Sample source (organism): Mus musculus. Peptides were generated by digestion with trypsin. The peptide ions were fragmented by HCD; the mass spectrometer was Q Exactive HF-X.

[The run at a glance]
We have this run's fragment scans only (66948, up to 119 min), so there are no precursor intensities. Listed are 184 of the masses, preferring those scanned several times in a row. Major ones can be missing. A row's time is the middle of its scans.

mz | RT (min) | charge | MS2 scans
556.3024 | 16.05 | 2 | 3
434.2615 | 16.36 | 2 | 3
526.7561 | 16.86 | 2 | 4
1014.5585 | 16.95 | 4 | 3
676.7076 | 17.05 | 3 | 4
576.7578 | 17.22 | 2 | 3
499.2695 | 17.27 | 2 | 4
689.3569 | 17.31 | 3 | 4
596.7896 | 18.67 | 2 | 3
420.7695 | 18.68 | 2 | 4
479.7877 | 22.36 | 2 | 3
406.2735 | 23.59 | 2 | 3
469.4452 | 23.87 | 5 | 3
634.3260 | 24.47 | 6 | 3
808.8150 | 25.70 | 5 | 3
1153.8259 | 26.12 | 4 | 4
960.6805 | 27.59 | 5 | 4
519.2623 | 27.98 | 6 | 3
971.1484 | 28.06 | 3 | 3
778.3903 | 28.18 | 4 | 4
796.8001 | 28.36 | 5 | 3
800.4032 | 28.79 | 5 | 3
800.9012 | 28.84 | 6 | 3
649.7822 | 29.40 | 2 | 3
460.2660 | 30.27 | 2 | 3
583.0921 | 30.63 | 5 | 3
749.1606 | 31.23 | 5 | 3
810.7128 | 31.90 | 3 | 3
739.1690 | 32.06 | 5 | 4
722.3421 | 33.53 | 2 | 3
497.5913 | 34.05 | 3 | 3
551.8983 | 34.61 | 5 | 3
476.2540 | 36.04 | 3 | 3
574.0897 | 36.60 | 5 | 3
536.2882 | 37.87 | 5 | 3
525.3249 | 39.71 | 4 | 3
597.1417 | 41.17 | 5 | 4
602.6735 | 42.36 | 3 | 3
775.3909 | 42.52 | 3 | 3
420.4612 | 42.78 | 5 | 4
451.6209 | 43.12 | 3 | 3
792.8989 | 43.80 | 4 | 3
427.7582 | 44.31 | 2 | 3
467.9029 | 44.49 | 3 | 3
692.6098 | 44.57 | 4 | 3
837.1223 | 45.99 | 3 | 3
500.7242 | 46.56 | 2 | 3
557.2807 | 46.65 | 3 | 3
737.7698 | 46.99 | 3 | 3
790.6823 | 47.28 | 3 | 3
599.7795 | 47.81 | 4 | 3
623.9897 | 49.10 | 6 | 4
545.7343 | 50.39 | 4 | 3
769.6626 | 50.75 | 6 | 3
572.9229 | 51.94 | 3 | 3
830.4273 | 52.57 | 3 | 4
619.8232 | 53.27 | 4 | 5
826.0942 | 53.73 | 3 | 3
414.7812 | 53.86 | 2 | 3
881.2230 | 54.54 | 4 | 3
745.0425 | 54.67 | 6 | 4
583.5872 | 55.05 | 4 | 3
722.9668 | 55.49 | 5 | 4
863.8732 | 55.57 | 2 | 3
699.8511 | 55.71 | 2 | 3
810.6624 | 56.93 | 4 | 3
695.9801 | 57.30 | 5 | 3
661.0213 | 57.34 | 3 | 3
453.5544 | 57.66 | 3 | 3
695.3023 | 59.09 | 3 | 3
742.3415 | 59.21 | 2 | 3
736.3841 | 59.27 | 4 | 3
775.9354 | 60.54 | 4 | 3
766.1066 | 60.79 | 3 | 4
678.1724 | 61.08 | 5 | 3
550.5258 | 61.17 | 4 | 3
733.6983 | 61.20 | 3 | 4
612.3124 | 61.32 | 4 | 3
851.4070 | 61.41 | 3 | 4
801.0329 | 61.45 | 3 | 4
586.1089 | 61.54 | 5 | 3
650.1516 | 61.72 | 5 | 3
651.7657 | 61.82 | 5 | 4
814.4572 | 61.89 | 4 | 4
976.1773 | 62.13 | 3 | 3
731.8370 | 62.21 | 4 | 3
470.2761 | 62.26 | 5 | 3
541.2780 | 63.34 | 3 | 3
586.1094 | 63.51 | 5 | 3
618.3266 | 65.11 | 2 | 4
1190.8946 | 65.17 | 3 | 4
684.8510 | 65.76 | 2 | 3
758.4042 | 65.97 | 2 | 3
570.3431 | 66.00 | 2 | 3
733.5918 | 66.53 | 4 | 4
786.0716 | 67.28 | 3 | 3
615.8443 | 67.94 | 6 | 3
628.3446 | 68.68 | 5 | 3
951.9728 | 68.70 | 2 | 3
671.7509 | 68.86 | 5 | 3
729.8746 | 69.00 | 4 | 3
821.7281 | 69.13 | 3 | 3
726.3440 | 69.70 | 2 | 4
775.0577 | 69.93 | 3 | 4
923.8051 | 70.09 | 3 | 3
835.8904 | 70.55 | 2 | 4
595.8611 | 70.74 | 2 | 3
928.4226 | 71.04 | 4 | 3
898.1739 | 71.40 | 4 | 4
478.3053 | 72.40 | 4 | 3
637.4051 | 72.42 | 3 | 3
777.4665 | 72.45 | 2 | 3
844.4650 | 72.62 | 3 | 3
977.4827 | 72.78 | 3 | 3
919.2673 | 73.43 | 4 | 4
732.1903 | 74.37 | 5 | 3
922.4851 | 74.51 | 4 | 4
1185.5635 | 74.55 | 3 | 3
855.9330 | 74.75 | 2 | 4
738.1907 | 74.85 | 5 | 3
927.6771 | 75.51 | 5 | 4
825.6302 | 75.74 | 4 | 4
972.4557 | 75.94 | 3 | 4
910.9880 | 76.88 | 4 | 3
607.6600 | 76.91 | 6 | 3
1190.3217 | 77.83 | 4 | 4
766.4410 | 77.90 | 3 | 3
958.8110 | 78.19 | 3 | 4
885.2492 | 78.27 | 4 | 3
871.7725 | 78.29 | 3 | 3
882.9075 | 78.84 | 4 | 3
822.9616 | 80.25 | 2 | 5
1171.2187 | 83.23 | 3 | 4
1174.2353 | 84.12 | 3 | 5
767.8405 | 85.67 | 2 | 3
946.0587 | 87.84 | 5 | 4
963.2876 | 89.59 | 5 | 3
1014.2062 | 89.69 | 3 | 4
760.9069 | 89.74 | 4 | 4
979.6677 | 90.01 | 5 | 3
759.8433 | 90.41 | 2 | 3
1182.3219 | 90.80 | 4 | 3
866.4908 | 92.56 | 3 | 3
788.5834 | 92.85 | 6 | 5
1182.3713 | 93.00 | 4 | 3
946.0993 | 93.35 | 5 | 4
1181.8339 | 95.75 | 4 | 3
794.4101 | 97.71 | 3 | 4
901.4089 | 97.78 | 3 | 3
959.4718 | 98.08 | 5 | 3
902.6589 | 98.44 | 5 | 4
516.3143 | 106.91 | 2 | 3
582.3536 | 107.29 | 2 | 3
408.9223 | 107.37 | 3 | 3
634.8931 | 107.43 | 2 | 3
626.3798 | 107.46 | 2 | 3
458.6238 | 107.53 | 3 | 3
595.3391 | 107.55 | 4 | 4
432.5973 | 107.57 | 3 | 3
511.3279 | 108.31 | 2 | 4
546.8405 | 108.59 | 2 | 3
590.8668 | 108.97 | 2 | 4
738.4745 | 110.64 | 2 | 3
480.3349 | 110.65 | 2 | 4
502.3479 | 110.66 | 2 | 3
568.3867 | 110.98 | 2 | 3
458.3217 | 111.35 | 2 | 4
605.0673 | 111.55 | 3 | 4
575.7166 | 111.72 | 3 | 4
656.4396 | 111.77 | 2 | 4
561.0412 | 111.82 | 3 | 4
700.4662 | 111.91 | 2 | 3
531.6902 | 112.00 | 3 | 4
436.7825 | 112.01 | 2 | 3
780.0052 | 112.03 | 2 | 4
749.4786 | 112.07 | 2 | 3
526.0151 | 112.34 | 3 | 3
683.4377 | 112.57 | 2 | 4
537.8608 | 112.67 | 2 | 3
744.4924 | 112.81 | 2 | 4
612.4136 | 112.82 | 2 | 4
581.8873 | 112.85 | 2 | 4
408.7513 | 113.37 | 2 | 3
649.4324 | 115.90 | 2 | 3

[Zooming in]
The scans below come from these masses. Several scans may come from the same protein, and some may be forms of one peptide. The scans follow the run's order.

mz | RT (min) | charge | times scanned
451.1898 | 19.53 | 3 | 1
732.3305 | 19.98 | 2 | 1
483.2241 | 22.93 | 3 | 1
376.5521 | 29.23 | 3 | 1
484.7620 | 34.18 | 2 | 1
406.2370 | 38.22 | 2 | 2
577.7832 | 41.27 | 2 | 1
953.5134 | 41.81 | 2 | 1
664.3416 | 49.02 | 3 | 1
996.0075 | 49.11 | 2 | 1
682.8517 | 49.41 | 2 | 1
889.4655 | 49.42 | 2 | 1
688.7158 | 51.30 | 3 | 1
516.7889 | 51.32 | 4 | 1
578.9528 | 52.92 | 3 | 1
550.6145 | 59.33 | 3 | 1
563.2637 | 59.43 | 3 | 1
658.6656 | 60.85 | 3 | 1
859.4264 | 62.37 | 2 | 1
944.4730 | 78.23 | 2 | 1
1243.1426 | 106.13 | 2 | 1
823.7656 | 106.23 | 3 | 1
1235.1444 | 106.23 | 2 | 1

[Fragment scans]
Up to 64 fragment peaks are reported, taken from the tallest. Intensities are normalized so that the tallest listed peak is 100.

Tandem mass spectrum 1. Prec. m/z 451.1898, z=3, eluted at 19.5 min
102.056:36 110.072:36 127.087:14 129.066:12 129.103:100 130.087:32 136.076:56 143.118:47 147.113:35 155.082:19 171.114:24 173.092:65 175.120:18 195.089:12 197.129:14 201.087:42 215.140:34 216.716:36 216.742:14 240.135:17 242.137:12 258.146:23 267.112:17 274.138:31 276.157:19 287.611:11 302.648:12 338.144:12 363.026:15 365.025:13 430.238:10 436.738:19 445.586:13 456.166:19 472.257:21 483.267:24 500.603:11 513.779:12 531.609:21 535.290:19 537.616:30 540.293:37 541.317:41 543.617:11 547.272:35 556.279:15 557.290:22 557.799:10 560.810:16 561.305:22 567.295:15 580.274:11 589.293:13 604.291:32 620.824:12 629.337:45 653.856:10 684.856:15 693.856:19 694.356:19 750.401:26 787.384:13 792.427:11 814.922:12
Fragment matches: 175.120 -> y1 +R, 547.272 -> y5, 274.138 -> y5++, 604.291 -> y6 +G, 302.648 -> y6++, 195.089 -> b2 +GH, 456.166 -> b4 +M[Oxidation]N, 483.267 -> y5-CH4SO, 242.137 -> y5-CH4SO++, 540.293 -> y6-CH4SO, 102.056 -> imm E, 110.072 -> imm H, 136.076 -> imm Y
Call: GHM[Oxidation]NYEGPGM[Oxidation]AR (90%)
From: Serine/threonine-protein kinase WNK1 (Wnk1, P83741)

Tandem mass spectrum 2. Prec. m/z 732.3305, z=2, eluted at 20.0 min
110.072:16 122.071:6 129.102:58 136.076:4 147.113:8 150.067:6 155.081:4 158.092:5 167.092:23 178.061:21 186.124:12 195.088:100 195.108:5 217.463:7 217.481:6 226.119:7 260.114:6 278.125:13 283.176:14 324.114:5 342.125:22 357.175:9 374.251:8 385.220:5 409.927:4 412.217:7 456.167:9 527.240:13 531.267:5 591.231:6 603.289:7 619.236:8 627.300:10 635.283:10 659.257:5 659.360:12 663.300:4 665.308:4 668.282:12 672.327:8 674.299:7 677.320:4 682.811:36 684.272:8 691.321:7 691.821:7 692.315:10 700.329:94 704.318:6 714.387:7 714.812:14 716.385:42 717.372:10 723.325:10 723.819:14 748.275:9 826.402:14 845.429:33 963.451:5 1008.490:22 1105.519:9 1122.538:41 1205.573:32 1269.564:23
Against scan 1, the neutral mass is about 112.10 Da heavier. Recurring here: that scan's b2 and b4. Shifted by that mass: scan 1's y5 to 659.360 (y6 here), y6 to 716.385 (y7 here).
Fragment matches: 147.113 -> y1 +K, 374.251 -> y3 +AR, 659.360 -> y6 +PGM, 716.385 -> y7 +G, 845.429 -> y8 +E, 1008.490 -> y9 +Y, 1122.538 -> y10 +N, 1269.564 -> y11 +M[Oxidation], 635.283 -> y11++, 195.088 -> b2 +GH, 342.125 -> b3 +M[Oxidation], 456.167 -> b4 +N, 619.236 -> b5 +Y, 748.275 -> b6 +E, 129.102 -> y1-H2O, 1105.519 -> y10-NH3, 1205.573 -> y11-CH4SO, 603.289 -> y11-CH4SO++, 278.125 -> b3-CH4SO, 324.114 -> b3-H2O, 684.272 -> b6-CH4SO, 167.092 -> a2, 591.231 -> a5, 700.329 -> precursor-CH4SO++, 723.325 -> precursor-H2O++, 723.819 -> precursor-NH3++, 155.081 -> GP internal, 110.072 -> imm H, 136.076 -> imm Y
Call: GHM[Oxidation]NYEGPGMARK (99%)
From: Serine/threonine-protein kinase WNK1 (Wnk1, P83741)

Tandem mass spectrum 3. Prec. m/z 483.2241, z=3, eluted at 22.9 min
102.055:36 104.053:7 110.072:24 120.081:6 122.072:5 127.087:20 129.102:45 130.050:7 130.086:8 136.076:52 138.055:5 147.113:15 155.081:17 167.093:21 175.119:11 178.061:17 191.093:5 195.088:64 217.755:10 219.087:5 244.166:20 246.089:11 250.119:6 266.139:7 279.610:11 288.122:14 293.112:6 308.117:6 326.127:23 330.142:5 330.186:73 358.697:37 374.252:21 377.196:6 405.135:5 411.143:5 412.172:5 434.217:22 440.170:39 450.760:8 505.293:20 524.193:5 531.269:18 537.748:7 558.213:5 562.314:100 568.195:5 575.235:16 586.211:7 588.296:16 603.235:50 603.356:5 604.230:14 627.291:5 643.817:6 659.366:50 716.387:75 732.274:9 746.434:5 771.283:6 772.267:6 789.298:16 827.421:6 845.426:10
Against scan 2, the neutral mass is about 16.00 Da lighter. The peaks in common include scan 2's b2, y1, y3, y6, y7 and y8. Moved by the same mass, divided by the ion's charge: that scan's b3 to 326.127, b4 to 440.170, b5 to 603.235, b6 to 732.274, y11++ to 627.291.
Fragment matches: 147.113 -> y1 +K, 374.252 -> y3 +AR, 505.293 -> y4 +M, 562.314 -> y5 +G, 659.366 -> y6 +P, 330.186 -> y6++, 716.387 -> y7 +G, 358.697 -> y7++, 845.426 -> y8 +E, 627.291 -> y11++ +MNY, 195.088 -> b2 +GH, 326.127 -> b3 +M, 440.170 -> b4 +N, 603.235 -> b5 +Y, 732.274 -> b6 +E, 789.298 -> b7 +G, 129.102 -> y1-H2O, 130.086 -> y1-NH3, 827.421 -> y8-H2O, 308.117 -> b3-H2O, 586.211 -> b5-NH3, 293.112 -> b5-H2O++, 771.283 -> b7-H2O, 772.267 -> b7-NH3, 167.093 -> a2, 412.172 -> a4, 575.235 -> a5, 127.087 -> GP-CO internal, 155.081 -> GP internal, 246.089 -> MN internal, 102.055 -> imm E, 104.053 -> imm M, 110.072 -> imm H, 136.076 -> imm Y
Call: GHMNYEGPGMARK (99%)
From: Serine/threonine-protein kinase WNK1 (Wnk1, P83741)

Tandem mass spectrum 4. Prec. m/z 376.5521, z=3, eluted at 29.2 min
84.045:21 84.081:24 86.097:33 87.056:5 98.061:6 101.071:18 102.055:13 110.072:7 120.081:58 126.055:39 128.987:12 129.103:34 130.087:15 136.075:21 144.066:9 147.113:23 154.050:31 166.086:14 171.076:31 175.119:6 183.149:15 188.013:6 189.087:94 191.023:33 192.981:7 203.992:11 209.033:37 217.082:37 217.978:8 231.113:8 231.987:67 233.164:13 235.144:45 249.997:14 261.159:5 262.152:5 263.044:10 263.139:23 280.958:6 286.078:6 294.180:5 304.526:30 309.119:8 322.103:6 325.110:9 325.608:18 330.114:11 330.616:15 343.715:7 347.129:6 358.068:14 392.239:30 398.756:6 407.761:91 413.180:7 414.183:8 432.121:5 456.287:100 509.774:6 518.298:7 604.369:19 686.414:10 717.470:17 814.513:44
Fragment matches: 147.113 -> y1 +K, 814.513 -> y7, 407.761 -> y7++, 456.287 -> y8++ +P, 304.526 -> y8+++, 217.082 -> b2 +SE, 129.103 -> y1-H2O, 130.087 -> y1-NH3, 294.180 -> y5-NH3++, 398.756 -> y7-H2O++, 189.087 -> a2, 84.045 -> imm E-H2O, 84.081 -> imm K-NH3, 86.097 -> imm L/I, 102.055 -> imm E
Call: SEPPLLRTSK (99%)
From: Uridine-cytidine kinase-like 1 (Uckl1, Q91YL3)

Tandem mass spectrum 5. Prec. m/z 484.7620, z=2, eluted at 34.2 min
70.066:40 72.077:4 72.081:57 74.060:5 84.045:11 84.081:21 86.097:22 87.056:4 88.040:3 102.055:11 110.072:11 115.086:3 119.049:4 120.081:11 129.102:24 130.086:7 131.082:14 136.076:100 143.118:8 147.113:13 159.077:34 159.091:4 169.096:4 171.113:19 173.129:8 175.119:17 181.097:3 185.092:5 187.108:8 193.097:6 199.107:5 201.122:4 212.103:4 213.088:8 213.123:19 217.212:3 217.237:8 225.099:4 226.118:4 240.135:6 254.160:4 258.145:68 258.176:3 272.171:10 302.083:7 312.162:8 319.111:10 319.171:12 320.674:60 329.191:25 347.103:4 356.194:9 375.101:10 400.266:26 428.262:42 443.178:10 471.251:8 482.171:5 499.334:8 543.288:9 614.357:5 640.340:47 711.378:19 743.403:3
Fragment matches: 175.119 -> y1 +R, 329.191 -> y3 +PG, 428.262 -> y4 +V, 543.288 -> y5 +D, 320.674 -> y6++ +P, 711.378 -> y7 +A, 356.194 -> y7++, 159.077 -> b2 +SA, 258.145 -> b3 +V, 240.135 -> b3-H2O, 131.082 -> a2, 143.118 -> AV-CO internal, 169.096 -> AP internal, 171.113 -> AV internal, 185.092 -> PD-CO internal, 213.088 -> PD internal, 70.066 -> imm P, 72.081 -> imm V, 88.040 -> imm D
Call: SAVAPDVPGR (99%)
From: Uridine-cytidine kinase-like 1 (Uckl1, Q91YL3)

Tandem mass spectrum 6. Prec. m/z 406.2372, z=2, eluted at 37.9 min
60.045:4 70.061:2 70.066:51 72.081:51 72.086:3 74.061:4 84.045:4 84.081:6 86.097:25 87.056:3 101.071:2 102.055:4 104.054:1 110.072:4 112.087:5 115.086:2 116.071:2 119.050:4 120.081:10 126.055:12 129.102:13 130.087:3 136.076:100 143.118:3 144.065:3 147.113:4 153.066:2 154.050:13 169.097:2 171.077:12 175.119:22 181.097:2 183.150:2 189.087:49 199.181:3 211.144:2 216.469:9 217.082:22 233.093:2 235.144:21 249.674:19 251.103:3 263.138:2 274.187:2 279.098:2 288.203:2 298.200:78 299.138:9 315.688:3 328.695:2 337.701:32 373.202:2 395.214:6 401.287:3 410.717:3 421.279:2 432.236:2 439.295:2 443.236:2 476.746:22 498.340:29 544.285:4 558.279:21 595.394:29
Against scan 4, the neutral mass is about 316.17 Da lighter. The peaks in common include that scan's b2. Moved by the same mass, divided by the ion's charge: scan 4's y7 to 498.340 (y4 here), y7++ to 249.674 (y4++ here), y8++ to 298.200 (y5++ here).
Fragment matches: 175.119 -> y1 +R, 288.203 -> y2 +L, 401.287 -> y3 +L, 498.340 -> y4 +P, 249.674 -> y4++, 595.394 -> y5 +P, 298.200 -> y5++, 217.082 -> b2 +SE, 60.045 -> a1, 189.087 -> a2, 183.150 -> PL-CO internal, 211.144 -> PL internal, 421.279 -> PPLL internal, 70.066 -> imm P, 84.045 -> imm E-H2O, 86.097 -> imm L/I, 102.055 -> imm E, 112.087 -> imm R-NH3
Call: SEPPLLR (99%)
From: Uridine-cytidine kinase-like 1 (Uckl1, Q91YL3)

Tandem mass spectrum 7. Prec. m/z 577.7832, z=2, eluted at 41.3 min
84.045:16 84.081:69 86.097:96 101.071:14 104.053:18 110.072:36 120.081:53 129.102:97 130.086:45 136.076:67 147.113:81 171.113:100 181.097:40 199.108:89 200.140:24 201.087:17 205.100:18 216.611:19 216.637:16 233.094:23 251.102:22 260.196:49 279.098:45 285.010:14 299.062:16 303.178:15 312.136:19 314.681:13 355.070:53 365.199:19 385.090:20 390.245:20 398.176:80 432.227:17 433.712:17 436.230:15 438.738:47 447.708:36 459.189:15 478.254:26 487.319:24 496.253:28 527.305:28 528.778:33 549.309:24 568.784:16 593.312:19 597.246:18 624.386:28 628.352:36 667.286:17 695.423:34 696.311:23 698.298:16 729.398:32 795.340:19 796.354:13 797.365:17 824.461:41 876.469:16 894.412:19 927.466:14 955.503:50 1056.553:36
Fragment matches: 147.113 -> y1 +K, 390.245 -> y3 +SR, 527.305 -> y4 +H, 628.352 -> y5 +T, 314.681 -> y5++, 729.398 -> y6 +T, 365.199 -> y6++, 876.469 -> y7 +F, 438.738 -> y7++, 496.253 -> y8++ +D, 279.098 -> b2 +YD, 129.102 -> y1-H2O, 130.086 -> y1-NH3, 251.102 -> a2, 398.176 -> a3, 84.081 -> imm K-NH3, 110.072 -> imm H, 120.081 -> imm F, 136.076 -> imm Y
Call: YDFTTHSRK (99%)
From: Uridine-cytidine kinase-like 1 (Uckl1, Q91YL3)

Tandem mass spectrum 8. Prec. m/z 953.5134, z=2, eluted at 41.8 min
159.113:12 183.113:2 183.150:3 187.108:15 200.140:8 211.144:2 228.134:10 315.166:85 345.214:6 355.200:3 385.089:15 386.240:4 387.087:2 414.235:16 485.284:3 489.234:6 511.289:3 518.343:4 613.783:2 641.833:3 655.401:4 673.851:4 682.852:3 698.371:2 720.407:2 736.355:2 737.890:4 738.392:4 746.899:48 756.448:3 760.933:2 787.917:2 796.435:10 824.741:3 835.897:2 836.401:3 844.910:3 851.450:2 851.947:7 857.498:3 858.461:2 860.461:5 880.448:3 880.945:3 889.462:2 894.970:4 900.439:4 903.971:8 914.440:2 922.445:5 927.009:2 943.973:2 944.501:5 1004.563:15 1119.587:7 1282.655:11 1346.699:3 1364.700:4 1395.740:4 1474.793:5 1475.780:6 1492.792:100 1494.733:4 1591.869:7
Fragment matches: 518.343 -> y4, 655.401 -> y5 +H, 756.448 -> y6 +T, 857.498 -> y7 +T, 1004.563 -> y8 +F, 1119.587 -> y9 +D, 1282.655 -> y10 +Y, 641.833 -> y10++, 1395.740 -> y11 +I, 698.371 -> y11++, 1492.792 -> y12 +P, 746.899 -> y12++, 1591.869 -> y13 +V, 796.435 -> y13++, 860.461 -> y14++ +Q, 187.108 -> b2 +SV, 315.166 -> b3 +Q, 414.235 -> b4 +V, 511.289 -> b5 +P, 1474.793 -> y12-H2O, 1475.780 -> y12-NH3, 737.890 -> y12-H2O++, 738.392 -> y12-NH3++, 787.917 -> y13-NH3++, 851.450 -> y14-H2O++, 851.947 -> y14-NH3++, 159.113 -> a2, 386.240 -> a4, 944.501 -> precursor-H2O++, 183.150 -> PI-CO internal, 200.140 -> VQ-CO internal, 211.144 -> PI internal, 228.134 -> VQ internal, 489.234 -> PIYD internal
Call: SVQVPIYDFTTHSRKK (99%)
From: Uridine-cytidine kinase-like 1 (Uckl1, Q91YL3)

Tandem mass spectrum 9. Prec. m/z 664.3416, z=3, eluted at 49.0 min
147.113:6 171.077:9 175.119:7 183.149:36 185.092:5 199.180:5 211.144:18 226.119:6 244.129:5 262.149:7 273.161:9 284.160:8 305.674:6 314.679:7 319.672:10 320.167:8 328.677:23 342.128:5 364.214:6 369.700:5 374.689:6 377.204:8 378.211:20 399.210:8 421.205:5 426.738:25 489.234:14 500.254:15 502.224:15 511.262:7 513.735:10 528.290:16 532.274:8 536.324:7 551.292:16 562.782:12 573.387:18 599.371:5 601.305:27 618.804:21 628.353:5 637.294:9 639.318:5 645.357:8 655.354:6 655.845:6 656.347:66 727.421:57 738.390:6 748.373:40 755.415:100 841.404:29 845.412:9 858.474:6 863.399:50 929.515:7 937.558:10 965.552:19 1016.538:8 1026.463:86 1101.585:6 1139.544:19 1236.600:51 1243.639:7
Fragment matches: 175.119 -> y1 +R, 262.149 -> y2 +S, 399.210 -> y3 +H, 500.254 -> y4 +T, 601.305 -> y5 +T, 748.373 -> y6 +F, 374.689 -> y6++, 863.399 -> y7 +D, 1026.463 -> y8 +Y, 513.735 -> y8++, 1139.544 -> y9 +I, 1236.600 -> y10 +P, 618.804 -> y10++, 528.290 -> b5, 656.347 -> b6 +Q, 328.677 -> b6++, 755.415 -> b7 +V, 378.211 -> b7++, 426.738 -> b8++ +P, 965.552 -> b9 +I, 1243.639 -> b11 +YD, 511.262 -> b5-NH3, 639.318 -> b6-NH3, 319.672 -> b6-H2O++, 320.167 -> b6-NH3++, 738.390 -> b7-NH3, 369.700 -> b7-NH3++, 628.353 -> a6, 727.421 -> a7, 937.558 -> a9, 183.149 -> PI-CO internal, 211.144 -> PI internal, 489.234 -> PIYD internal
Call: QGRSVQVPIYDFTTHSR (99%)
From: Uridine-cytidine kinase-like 1 (Uckl1, Q91YL3)

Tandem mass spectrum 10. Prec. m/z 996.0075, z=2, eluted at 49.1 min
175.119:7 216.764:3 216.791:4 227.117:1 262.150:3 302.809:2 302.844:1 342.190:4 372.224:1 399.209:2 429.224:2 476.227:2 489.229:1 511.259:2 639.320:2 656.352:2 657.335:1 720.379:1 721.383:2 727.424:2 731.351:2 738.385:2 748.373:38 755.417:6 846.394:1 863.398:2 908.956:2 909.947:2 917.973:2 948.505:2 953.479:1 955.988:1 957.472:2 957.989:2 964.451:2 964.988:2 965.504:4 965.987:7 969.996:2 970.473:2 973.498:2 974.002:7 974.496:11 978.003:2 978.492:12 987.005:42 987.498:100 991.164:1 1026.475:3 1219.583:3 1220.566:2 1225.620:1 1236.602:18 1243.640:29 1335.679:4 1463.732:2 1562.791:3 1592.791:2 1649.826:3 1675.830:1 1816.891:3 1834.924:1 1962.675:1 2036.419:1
Same neutral mass as scan 9, in a different charge state and at about the same time. Shared peaks include that scan's b11, y1, y2, y3, y6, y7, y8 and y10.
Fragment matches: 175.119 -> y1 +R, 262.150 -> y2 +S, 399.209 -> y3 +H, 748.373 -> y6 +FTT, 863.398 -> y7 +D, 1026.475 -> y8 +Y, 1236.602 -> y10 +PI, 1335.679 -> y11 +V, 1463.732 -> y12 +Q, 1562.791 -> y13 +V, 1649.826 -> y14 +S, 342.190 -> b3 +QGR, 429.224 -> b4 +S, 656.352 -> b6 +VQ, 755.417 -> b7 +V, 1243.640 -> b11, 1592.791 -> b14 +FTT, 1816.891 -> b16 +HS, 908.956 -> b16++, 731.351 -> y6-NH3, 1219.583 -> y10-NH3, 511.259 -> b5-NH3, 639.320 -> b6-NH3, 738.385 -> b7-NH3, 1225.620 -> b11-H2O, 727.424 -> a7, 987.005 -> precursor-H2O++, 987.498 -> precursor-NH3++
Call: QGRSVQVPIYDFTTHSR (99%)
From: Uridine-cytidine kinase-like 1 (Uckl1, Q91YL3)

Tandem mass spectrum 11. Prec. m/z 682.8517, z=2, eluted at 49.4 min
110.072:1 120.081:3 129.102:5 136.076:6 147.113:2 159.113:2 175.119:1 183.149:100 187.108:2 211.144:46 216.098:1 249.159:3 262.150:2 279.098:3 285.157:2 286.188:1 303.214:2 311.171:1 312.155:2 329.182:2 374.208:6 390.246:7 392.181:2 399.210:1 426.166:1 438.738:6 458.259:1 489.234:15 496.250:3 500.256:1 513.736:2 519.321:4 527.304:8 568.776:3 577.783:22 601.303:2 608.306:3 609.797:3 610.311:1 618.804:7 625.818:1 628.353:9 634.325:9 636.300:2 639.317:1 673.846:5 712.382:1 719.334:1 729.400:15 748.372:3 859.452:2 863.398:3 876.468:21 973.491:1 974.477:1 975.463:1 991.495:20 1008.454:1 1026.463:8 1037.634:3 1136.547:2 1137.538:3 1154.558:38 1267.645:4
Relative to scan 7, the neutral mass is about 210.14 Da heavier. Shared peaks include that scan's y1, y3, y4, y5, y6, y7, y7++ and y8++. Moved by the same mass: scan 7's b2 to 489.234 (b4 here).
Fragment matches: 147.113 -> y1 +K, 303.214 -> y2 +R, 390.246 -> y3 +S, 527.304 -> y4 +H, 628.353 -> y5 +T, 729.400 -> y6 +T, 876.468 -> y7 +F, 438.738 -> y7++, 991.495 -> y8 +D, 496.250 -> y8++, 1154.558 -> y9 +Y, 577.783 -> y9++, 1267.645 -> y10 +I, 634.325 -> y10++, 211.144 -> b2 +PI, 374.208 -> b3 +Y, 489.234 -> b4 +D, 636.300 -> b5 +F, 975.463 -> b8 +TTH, 609.797 -> b10++ +SR, 129.102 -> y1-H2O, 286.188 -> y2-NH3, 973.491 -> y8-H2O, 974.477 -> y8-NH3, 1136.547 -> y9-H2O, 1137.538 -> y9-NH3, 568.776 -> y9-H2O++, 625.818 -> y10-NH3++, 719.334 -> b6-H2O, 183.149 -> a2, 608.306 -> a5, 673.846 -> precursor-H2O++, 279.098 -> YD internal, 392.181 -> IYD internal, 426.166 -> YDF internal, 110.072 -> imm H, 120.081 -> imm F, 136.076 -> imm Y
Call: PIYDFTTHSRK (99%)
From: Uridine-cytidine kinase-like 1 (Uckl1, Q91YL3)

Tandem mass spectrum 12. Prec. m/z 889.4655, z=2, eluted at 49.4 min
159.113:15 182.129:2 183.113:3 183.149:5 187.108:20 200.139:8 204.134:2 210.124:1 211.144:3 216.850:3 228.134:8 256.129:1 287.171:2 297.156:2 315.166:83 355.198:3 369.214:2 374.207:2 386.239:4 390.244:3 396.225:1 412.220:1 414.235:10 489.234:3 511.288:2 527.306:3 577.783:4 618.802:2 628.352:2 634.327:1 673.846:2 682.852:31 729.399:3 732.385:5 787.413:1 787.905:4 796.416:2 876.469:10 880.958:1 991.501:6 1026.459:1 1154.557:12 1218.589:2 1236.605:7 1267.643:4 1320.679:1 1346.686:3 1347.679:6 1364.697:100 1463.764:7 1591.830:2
Compared with scan 8, this peptide measures about 128.10 Da lighter. Recurring here: that scan's b2, b3, b4 and b5. Moved by the same mass: scan 8's y4 to 390.244 (y3 here), y5 to 527.306 (y4 here), y6 to 628.352 (y5 here), y7 to 729.399 (y6 here), y8 to 876.469 (y7 here).
Fragment matches: 390.244 -> y3 +SRK, 527.306 -> y4 +H, 628.352 -> y5 +T, 729.399 -> y6 +T, 876.469 -> y7 +F, 991.501 -> y8 +D, 1154.557 -> y9 +Y, 577.783 -> y9++, 1267.643 -> y10 +I, 634.327 -> y10++, 1364.697 -> y11 +P, 682.852 -> y11++, 1463.764 -> y12 +V, 732.385 -> y12++, 1591.830 -> y13 +Q, 796.416 -> y13++, 187.108 -> b2 +SV, 315.166 -> b3 +Q, 414.235 -> b4 +V, 511.288 -> b5 +P, 1346.686 -> y11-H2O, 1347.679 -> y11-NH3, 673.846 -> y11-H2O++, 787.413 -> y13-H2O++, 787.905 -> y13-NH3++, 297.156 -> b3-H2O, 396.225 -> b4-H2O, 159.113 -> a2, 287.171 -> a3, 386.239 -> a4, 880.958 -> precursor-NH3++, 183.149 -> PI-CO internal, 200.139 -> VQ-CO internal, 211.144 -> PI internal, 228.134 -> VQ internal, 374.207 -> PIY internal, 489.234 -> PIYD internal
Call: SVQVPIYDFTTHSRK (99%)
From: Uridine-cytidine kinase-like 1 (Uckl1, Q91YL3)

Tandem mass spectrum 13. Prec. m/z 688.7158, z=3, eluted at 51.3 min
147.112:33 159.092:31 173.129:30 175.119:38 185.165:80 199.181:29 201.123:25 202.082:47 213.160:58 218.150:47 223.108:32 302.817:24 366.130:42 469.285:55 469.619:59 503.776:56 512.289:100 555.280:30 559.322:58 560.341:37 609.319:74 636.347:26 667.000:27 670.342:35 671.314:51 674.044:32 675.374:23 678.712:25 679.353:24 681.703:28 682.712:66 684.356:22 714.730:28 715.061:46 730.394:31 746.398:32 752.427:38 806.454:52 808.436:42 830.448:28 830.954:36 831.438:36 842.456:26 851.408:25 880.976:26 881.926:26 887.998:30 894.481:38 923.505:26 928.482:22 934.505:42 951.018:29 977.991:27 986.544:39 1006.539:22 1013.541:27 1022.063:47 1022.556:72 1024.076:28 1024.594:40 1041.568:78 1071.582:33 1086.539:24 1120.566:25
Fragment matches: 175.119 -> y1 +R, 730.394 -> y7, 512.289 -> y10++ +PPV, 202.082 -> b2 +SN, 928.482 -> b9, 1041.568 -> b10 +L, 1006.539 -> y10-NH3, 503.776 -> y10-NH3++, 752.427 -> y14-NH3++, 682.712 -> precursor-H2O+++
Call: SNAGTLDRLLPPVGTGRSPR (90%)
From: Uridine-cytidine kinase-like 1 (Uckl1, Q91YL3)

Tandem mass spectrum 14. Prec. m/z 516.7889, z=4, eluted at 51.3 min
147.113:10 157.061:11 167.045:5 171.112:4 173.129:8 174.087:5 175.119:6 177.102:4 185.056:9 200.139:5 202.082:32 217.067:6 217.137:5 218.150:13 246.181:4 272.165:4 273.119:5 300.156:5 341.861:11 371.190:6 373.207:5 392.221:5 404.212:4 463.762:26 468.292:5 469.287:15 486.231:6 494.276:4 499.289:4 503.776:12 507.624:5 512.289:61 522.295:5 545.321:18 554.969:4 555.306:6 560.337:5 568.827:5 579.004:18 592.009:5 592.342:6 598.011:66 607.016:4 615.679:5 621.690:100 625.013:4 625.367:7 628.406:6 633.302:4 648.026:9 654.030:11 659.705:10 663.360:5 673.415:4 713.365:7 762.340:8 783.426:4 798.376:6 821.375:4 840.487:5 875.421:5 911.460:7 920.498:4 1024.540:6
The same neutral mass as scan 13, at another charge and at about the same time. Shared peaks include scan 13's b2, y1 and y10++.
Fragment matches: 175.119 -> y1 +R, 463.762 -> y9++, 512.289 -> y10++ +P, 341.861 -> y10+++, 568.827 -> y11++ +L, 625.367 -> y12++ +L, 469.287 -> y13+++ +R, 507.624 -> y14+++ +D, 545.321 -> y15+++ +L, 579.004 -> y16+++ +T, 598.011 -> y17+++ +G, 621.690 -> y18+++ +A, 659.705 -> y19+++ +N, 202.082 -> b2 +SN, 273.119 -> b3 +A, 713.365 -> y7-NH3, 503.776 -> y10-NH3++, 185.056 -> b2-NH3, 798.376 -> b8-NH3, 911.460 -> b9-NH3, 1024.540 -> b10-NH3, 174.087 -> a2
Call: SNAGTLDRLLPPVGTGRSPR (99%)
From: Uridine-cytidine kinase-like 1 (Uckl1, Q91YL3)

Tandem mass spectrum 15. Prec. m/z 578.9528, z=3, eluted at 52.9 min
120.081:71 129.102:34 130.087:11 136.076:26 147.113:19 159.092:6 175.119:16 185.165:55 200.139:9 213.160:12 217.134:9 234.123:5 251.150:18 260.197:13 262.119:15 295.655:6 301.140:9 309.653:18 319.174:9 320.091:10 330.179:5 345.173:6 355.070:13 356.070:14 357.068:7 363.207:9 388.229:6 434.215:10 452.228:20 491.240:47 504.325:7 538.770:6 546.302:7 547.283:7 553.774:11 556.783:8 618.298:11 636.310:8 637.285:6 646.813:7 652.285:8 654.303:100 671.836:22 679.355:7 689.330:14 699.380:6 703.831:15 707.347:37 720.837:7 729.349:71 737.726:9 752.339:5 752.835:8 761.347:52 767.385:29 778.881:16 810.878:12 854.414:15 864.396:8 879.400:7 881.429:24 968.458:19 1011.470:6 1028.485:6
Fragment matches: 175.119 -> y1 +R, 319.174 -> y3 +SG, 546.302 -> y5 +NL, 879.400 -> y8 +DAM[Oxidation], 553.774 -> y10++ +AR, 646.813 -> y11++ +W, 703.831 -> y12++ +N, 761.347 -> y13++ +D, 810.878 -> y14++ +V, 213.160 -> b2 +LV, 671.836 -> y12-CH4SO++, 729.349 -> y13-CH4SO++, 752.339 -> y13-H2O++, 752.835 -> y13-NH3++, 778.881 -> y14-CH4SO++, 185.165 -> a2, 159.092 -> imm W
Call: LVDNWARDAM[Oxidation]NLSGR picked at isotope +1 (99%)
From: Serine/threonine-protein kinase WNK1 (Wnk1, P83741)

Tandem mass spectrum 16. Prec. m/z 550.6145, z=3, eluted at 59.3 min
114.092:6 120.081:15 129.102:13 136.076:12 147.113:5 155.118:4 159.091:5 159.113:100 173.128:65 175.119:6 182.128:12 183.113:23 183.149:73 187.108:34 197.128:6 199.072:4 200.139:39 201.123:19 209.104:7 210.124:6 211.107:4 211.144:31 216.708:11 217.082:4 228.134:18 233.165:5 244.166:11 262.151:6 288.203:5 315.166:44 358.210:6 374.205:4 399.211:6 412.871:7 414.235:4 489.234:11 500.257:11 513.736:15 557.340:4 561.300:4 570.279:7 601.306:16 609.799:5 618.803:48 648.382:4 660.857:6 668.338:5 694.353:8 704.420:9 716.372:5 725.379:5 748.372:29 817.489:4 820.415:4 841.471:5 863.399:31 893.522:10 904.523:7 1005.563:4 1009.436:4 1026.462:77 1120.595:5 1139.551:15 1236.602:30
Against scan 12, the neutral mass is about 128.09 Da lighter. The peaks in common include that scan's b2, b3 and b4. Shifted by that mass: that scan's y3 to 262.151 (y2 here), y4 to 399.211 (y3 here), y5 to 500.257 (y4 here), y6 to 601.306 (y5 here), y7 to 748.372 (y6 here).
Fragment matches: 175.119 -> y1 +R, 262.151 -> y2 +S, 399.211 -> y3 +H, 500.257 -> y4 +T, 601.306 -> y5 +T, 748.372 -> y6 +F, 863.399 -> y7 +D, 1026.462 -> y8 +Y, 513.736 -> y8++, 1139.551 -> y9 +I, 570.279 -> y9++, 1236.602 -> y10 +P, 618.803 -> y10++, 668.338 -> y11++ +V, 187.108 -> b2 +SV, 315.166 -> b3 +Q, 414.235 -> b4 +V, 1009.436 -> y8-NH3, 609.799 -> y10-H2O++, 159.113 -> a2, 183.149 -> PI-CO internal, 197.128 -> VP internal, 200.139 -> VQ-CO internal, 211.144 -> PI internal, 228.134 -> VQ internal, 374.205 -> PIY internal, 489.234 -> PIYD internal, 120.081 -> imm F, 136.076 -> imm Y
Call: SVQVPIYDFTTHSR (99%)
From: Uridine-cytidine kinase-like 1 (Uckl1, Q91YL3)
Apparently also in the isolation window: SLESLDTSLFAKNPK/3 at m/z 550.63, with 147.113 -> y1, 201.123 -> b2, 244.166 -> y2, 358.210 -> y3, 557.340 -> y5, 817.489 -> y7, 904.523 -> y8, 1120.595 -> y10

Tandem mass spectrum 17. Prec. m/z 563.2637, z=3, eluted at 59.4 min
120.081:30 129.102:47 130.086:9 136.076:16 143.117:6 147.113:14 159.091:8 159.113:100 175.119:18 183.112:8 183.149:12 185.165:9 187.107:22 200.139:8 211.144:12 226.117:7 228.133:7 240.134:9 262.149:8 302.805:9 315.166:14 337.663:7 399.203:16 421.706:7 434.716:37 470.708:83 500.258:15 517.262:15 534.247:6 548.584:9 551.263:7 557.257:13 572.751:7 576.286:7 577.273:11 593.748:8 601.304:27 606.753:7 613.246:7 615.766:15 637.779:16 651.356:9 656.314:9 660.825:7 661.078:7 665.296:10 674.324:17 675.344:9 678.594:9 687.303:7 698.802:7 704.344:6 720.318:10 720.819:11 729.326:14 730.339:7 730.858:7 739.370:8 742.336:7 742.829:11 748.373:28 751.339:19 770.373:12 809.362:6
Against scan 16, this peptide measures about 37.95 Da heavier. Recurring here: scan 16's b2, b3, y1, y2, y4, y5 and y6. Shifted by that mass, divided by the ion's charge: scan 16's y10++ to 637.779.
Fragment matches: 175.119 -> y1 +R, 262.149 -> y2 +S, 500.258 -> y4 +TH, 601.304 -> y5 +T, 748.373 -> y6 +F, 637.779 -> y10++, 751.339 -> y12++ +QV, 187.107 -> b2 +SV, 315.166 -> b3 +Q, 742.336 -> y12-H2O++, 742.829 -> y12-NH3++, 159.113 -> a2, 557.257 -> precursor-H2O+++, 120.081 -> imm F, 136.076 -> imm Y
Call: SVQVPIYDFTTHSR and a calcium ion in place of two protons (+37.947 Da), position not fixed by the fragments (90%)
From: Uridine-cytidine kinase-like 1 (Uckl1, Q91YL3)

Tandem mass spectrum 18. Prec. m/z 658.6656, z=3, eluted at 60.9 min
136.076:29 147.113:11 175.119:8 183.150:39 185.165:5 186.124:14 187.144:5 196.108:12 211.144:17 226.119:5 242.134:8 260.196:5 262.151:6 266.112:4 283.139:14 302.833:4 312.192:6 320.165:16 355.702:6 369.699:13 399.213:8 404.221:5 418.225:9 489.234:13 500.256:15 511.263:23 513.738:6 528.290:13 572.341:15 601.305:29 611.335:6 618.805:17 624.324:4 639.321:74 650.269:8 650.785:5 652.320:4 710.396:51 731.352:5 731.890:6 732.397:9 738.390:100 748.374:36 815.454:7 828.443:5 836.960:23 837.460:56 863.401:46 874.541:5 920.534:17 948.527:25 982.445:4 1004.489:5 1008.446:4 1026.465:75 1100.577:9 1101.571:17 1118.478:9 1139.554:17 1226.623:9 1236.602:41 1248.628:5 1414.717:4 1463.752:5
Compared with scan 10, the neutral mass is about 17.03 Da lighter. The peaks in common include scan 10's y1, y2, y3, y6, y7, y8 and y10. Moved by the same mass: scan 10's b6 to 639.321, b7 to 738.390, b11 to 1226.623.
Fragment matches: 175.119 -> y1 +R, 262.151 -> y2 +S, 399.213 -> y3 +H, 500.256 -> y4 +T, 601.305 -> y5 +T, 748.374 -> y6 +F, 863.401 -> y7 +D, 1026.465 -> y8 +Y, 513.738 -> y8++, 1139.554 -> y9 +I, 1236.602 -> y10 +P, 618.805 -> y10++, 511.263 -> b5, 639.321 -> b6 +Q, 320.165 -> b6++, 738.390 -> b7 +V, 369.699 -> b7++, 418.225 -> b8++ +P, 948.527 -> b9 +I, 1226.623 -> b11 +YD, 731.352 -> y6-NH3, 1008.446 -> y8-H2O, 710.396 -> a7, 920.534 -> a9, 183.150 -> PI-CO internal, 211.144 -> PI internal, 489.234 -> PIYD internal, 136.076 -> imm Y
Call: [Gln->pyro-Glu]-QGRSVQVPIYDFTTHSR (99%)
From: Uridine-cytidine kinase-like 1 (Uckl1, Q91YL3)

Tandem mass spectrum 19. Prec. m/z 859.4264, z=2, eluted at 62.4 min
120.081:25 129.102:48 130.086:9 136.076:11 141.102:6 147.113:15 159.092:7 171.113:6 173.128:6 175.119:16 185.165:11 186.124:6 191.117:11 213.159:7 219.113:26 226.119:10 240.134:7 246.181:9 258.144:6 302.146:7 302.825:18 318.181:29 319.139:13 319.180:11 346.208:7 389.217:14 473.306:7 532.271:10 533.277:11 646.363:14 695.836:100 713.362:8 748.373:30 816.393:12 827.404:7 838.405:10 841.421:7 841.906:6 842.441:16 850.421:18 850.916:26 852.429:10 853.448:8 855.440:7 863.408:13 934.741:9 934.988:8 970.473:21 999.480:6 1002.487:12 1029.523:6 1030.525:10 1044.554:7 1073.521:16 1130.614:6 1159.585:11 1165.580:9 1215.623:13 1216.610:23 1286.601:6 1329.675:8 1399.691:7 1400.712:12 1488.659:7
Fragment matches: 175.119 -> y1 +R, 748.373 -> y7, 863.408 -> y8 +D, 695.836 -> y12++, 213.159 -> b2 +LV, 855.440 -> b7, 970.473 -> b8 +D, 1286.601 -> b11 +AMN, 1399.691 -> b12 +L, 302.146 -> y3-NH3, 1002.487 -> y9-NH3, 1073.521 -> y10-NH3, 1488.659 -> y13-NH3, 838.405 -> b7-NH3, 185.165 -> a2, 850.421 -> precursor-H2O++, 850.916 -> precursor-NH3++, 240.134 -> LSG-H2O internal, 258.144 -> LSG internal, 159.092 -> imm W
Call: LVDNWARDAMNLSGR (99%)
From: Serine/threonine-protein kinase WNK1 (Wnk1, P83741)

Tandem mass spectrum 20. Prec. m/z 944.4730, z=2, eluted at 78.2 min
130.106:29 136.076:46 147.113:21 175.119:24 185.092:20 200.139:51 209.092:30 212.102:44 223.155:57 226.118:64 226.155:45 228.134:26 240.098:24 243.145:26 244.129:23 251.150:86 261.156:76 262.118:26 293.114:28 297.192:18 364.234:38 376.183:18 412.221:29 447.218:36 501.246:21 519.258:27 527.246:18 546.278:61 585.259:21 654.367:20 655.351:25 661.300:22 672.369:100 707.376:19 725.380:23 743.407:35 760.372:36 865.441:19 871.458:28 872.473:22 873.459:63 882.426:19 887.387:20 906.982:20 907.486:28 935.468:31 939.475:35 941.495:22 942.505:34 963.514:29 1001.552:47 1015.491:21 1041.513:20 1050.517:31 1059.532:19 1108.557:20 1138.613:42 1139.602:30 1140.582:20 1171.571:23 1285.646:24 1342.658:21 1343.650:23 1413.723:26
Fragment matches: 175.119 -> y1 +R, 546.278 -> y4 +NWA, 661.300 -> y5 +D, 760.372 -> y6 +V, 873.459 -> y7 +L, 1001.552 -> y8 +K, 1138.613 -> y9 +H, 865.441 -> y14++, 887.387 -> b8, 1015.491 -> b9 +K, 1342.658 -> b12 +LVD, 935.468 -> precursor-H2O++, 1343.650 -> b12 isotope
Call: GTFTDDLHKLVDNWAR (99%)
From: Serine/threonine-protein kinase WNK1 (Wnk1, P83741)

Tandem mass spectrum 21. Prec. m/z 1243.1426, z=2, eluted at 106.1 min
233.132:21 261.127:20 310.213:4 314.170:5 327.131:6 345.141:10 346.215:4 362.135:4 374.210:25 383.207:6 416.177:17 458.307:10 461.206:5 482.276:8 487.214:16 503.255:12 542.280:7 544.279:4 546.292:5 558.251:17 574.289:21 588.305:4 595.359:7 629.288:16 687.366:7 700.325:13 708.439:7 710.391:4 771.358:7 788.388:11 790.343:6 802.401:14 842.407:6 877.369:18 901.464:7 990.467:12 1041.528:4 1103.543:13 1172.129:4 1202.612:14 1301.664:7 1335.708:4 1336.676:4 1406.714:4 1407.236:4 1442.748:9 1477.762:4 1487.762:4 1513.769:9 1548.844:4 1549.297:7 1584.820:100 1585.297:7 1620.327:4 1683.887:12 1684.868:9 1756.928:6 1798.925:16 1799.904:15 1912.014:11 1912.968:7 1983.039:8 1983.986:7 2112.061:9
Fragment matches: 544.279 -> y4, 790.343 -> y6 +MD, 877.369 -> y7 +S, 990.467 -> y8 +L, 1103.543 -> y9 +L, 1202.612 -> y10 +V, 1301.664 -> y11 +V, 1487.762 -> y12 +W, 1584.820 -> y13 +P, 1683.887 -> y14 +V, 1798.925 -> y15 +D, 1912.014 -> y16 +L, 1983.039 -> y17 +A, 2112.061 -> y18 +E, 261.127 -> b2 +M[Oxidation]I, 374.210 -> b3 +I, 503.255 -> b4 +E, 574.289 -> b5 +A, 687.366 -> b6 +L, 802.401 -> b7 +D, 901.464 -> b8 +V, 310.213 -> b3-CH4SO, 233.132 -> a2, 346.215 -> a3, 546.292 -> a5, 314.170 -> IEA internal, 383.207 -> VPW internal, 482.276 -> VPWV internal, 595.359 -> PWVVL internal, 708.439 -> PWVVLL internal
Call: M[Oxidation]IIEALDVPWVVLLSMDSFYK (99%)
From: Uridine-cytidine kinase-like 1 (Uckl1, Q91YL3)

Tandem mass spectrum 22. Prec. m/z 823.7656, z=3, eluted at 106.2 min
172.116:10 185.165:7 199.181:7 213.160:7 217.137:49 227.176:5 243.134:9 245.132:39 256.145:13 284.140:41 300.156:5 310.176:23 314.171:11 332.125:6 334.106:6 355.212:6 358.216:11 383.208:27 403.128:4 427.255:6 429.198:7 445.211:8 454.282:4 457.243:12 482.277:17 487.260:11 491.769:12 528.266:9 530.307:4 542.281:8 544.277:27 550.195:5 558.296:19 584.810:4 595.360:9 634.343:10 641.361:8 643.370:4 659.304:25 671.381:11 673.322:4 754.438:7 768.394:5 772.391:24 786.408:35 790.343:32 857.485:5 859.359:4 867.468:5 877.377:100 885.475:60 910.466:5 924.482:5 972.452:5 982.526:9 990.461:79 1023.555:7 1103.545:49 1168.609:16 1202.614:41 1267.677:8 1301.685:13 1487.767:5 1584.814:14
Compared with scan 21, the neutral mass is about 16.00 Da lighter. Recurring here: scan 21's y6, y7, y8, y9, y10, y11, y12 and y13. Shifted by that mass: scan 21's b2 to 245.132, b3 to 358.216, b4 to 487.260, b5 to 558.296, b6 to 671.381.
Fragment matches: 310.176 -> y2 +YK, 457.243 -> y3 +F, 544.277 -> y4 +S, 659.304 -> y5 +D, 790.343 -> y6 +M, 877.377 -> y7 +S, 990.461 -> y8 +L, 1103.545 -> y9 +L, 1202.614 -> y10 +V, 1301.685 -> y11 +V, 1487.767 -> y12 +W, 1584.814 -> y13 +P, 245.132 -> b2 +MI, 358.216 -> b3 +I, 487.260 -> b4 +E, 558.296 -> b5 +A, 671.381 -> b6 +L, 786.408 -> b7 +D, 885.475 -> b8 +V, 982.526 -> b9 +P, 1168.609 -> b10 +W, 1267.677 -> b11 +V, 859.359 -> y7-H2O, 972.452 -> y8-H2O, 768.394 -> b7-H2O, 867.468 -> b8-H2O, 217.137 -> a2, 857.485 -> a8, 185.165 -> VL-CO internal, 199.181 -> II-CO internal, 213.160 -> VL internal, 227.176 -> II internal, 243.134 -> IE internal, 256.145 -> PW-CO internal, 284.140 -> PW internal, 300.156 -> ALD internal, 314.171 -> IEA internal, 334.106 -> SMD internal, 383.208 -> VPW internal, 427.255 -> IIEA internal, 429.198 -> EALD internal, 482.277 -> VPWV internal, 595.360 -> PWVVL internal
Call: MIIEALDVPWVVLLSMDSFYK (99%)
From: Uridine-cytidine kinase-like 1 (Uckl1, Q91YL3)

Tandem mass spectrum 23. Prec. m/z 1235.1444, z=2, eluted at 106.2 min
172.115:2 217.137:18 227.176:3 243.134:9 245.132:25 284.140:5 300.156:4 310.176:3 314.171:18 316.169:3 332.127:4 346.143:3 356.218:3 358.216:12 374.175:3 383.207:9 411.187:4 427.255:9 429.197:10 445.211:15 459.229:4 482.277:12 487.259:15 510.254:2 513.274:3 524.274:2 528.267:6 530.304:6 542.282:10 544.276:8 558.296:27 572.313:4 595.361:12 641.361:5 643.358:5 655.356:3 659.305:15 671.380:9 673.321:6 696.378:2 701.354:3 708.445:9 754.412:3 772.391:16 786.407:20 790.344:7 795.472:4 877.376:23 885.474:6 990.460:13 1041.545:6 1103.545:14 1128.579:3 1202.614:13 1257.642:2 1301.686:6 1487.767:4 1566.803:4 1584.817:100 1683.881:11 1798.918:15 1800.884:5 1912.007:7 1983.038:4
The same neutral mass as scan 22, at another charge and at about the same time. Shared peaks include scan 22's y6, y7, y8, y9, y10, y11, y12 and y13.
Fragment matches: 310.176 -> y2 +YK, 544.276 -> y4 +SF, 659.305 -> y5 +D, 790.344 -> y6 +M, 877.376 -> y7 +S, 990.460 -> y8 +L, 1103.545 -> y9 +L, 1202.614 -> y10 +V, 1301.686 -> y11 +V, 1487.767 -> y12 +W, 1584.817 -> y13 +P, 1683.881 -> y14 +V, 1798.918 -> y15 +D, 1912.007 -> y16 +L, 1983.038 -> y17 +A, 245.132 -> b2 +MI, 358.216 -> b3 +I, 487.259 -> b4 +E, 558.296 -> b5 +A, 671.380 -> b6 +L, 786.407 -> b7 +D, 885.474 -> b8 +V, 1566.803 -> y13-H2O, 217.137 -> a2, 530.304 -> a5, 227.176 -> II internal, 243.134 -> IE internal, 284.140 -> PW internal, 300.156 -> ALD internal, 314.171 -> IEA internal, 356.218 -> IIE internal, 383.207 -> VPW internal, 427.255 -> IIEA internal, 429.197 -> EALD internal, 482.277 -> VPWV internal, 595.361 -> PWVVL internal, 708.445 -> PWVVLL internal
Call: MIIEALDVPWVVLLSMDSFYK (99%)
From: Uridine-cytidine kinase-like 1 (Uckl1, Q91YL3)

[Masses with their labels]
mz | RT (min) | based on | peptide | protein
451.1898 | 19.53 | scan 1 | GHM[Oxidation]NYEGPGM[Oxidation]AR | Wnk1
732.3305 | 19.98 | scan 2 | GHM[Oxidation]NYEGPGMARK | Wnk1
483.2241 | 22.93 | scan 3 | GHMNYEGPGMARK | Wnk1
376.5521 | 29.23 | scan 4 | SEPPLLRTSK | Uckl1
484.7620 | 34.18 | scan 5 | SAVAPDVPGR | Uckl1
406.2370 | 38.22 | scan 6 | SEPPLLR | Uckl1
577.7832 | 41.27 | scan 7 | YDFTTHSRK | Uckl1
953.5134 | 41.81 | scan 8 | SVQVPIYDFTTHSRKK | Uckl1
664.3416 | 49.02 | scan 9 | QGRSVQVPIYDFTTHSR | Uckl1
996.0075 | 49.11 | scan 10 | QGRSVQVPIYDFTTHSR | Uckl1
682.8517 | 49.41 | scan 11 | PIYDFTTHSRK | Uckl1
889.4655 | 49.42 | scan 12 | SVQVPIYDFTTHSRK | Uckl1
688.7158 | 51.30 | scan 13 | SNAGTLDRLLPPVGTGRSPR | Uckl1
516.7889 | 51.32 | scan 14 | SNAGTLDRLLPPVGTGRSPR | Uckl1
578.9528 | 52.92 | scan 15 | LVDNWARDAM[Oxidation]NLSGR picked at isotope +1 | Wnk1
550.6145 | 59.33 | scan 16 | SVQVPIYDFTTHSR | Uckl1
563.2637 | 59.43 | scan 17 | SVQVPIYDFTTHSR + a calcium ion in place of two protons (+37.947 Da) (site open) | Uckl1
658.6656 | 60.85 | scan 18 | [Gln->pyro-Glu]-QGRSVQVPIYDFTTHSR | Uckl1
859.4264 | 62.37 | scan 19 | LVDNWARDAMNLSGR | Wnk1
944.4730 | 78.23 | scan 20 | GTFTDDLHKLVDNWAR | Wnk1
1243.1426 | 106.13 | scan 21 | M[Oxidation]IIEALDVPWVVLLSMDSFYK | Uckl1
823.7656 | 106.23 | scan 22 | MIIEALDVPWVVLLSMDSFYK | Uckl1
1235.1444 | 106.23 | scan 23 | MIIEALDVPWVVLLSMDSFYK | Uckl1

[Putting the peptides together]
- Scans 1, 2, 3, 15, 19 and 20: 4 peptides of Serine/threonine-protein kinase WNK1 (Wnk1, P83741). These scans cover residues 2239-2262 and 2267-2279 of its 2377 residues.
- Scans 4, 5, 6, 7, 8, 9, 10, 11, 12, 13, 14, 16, 17, 18, 21, 22 and 23: 11 peptides of Uridine-cytidine kinase-like 1 (Uckl1, Q91YL3). These scans cover residues 17-26, 39-58, 67-76, 117-137 and 174-192 of its 548 residues.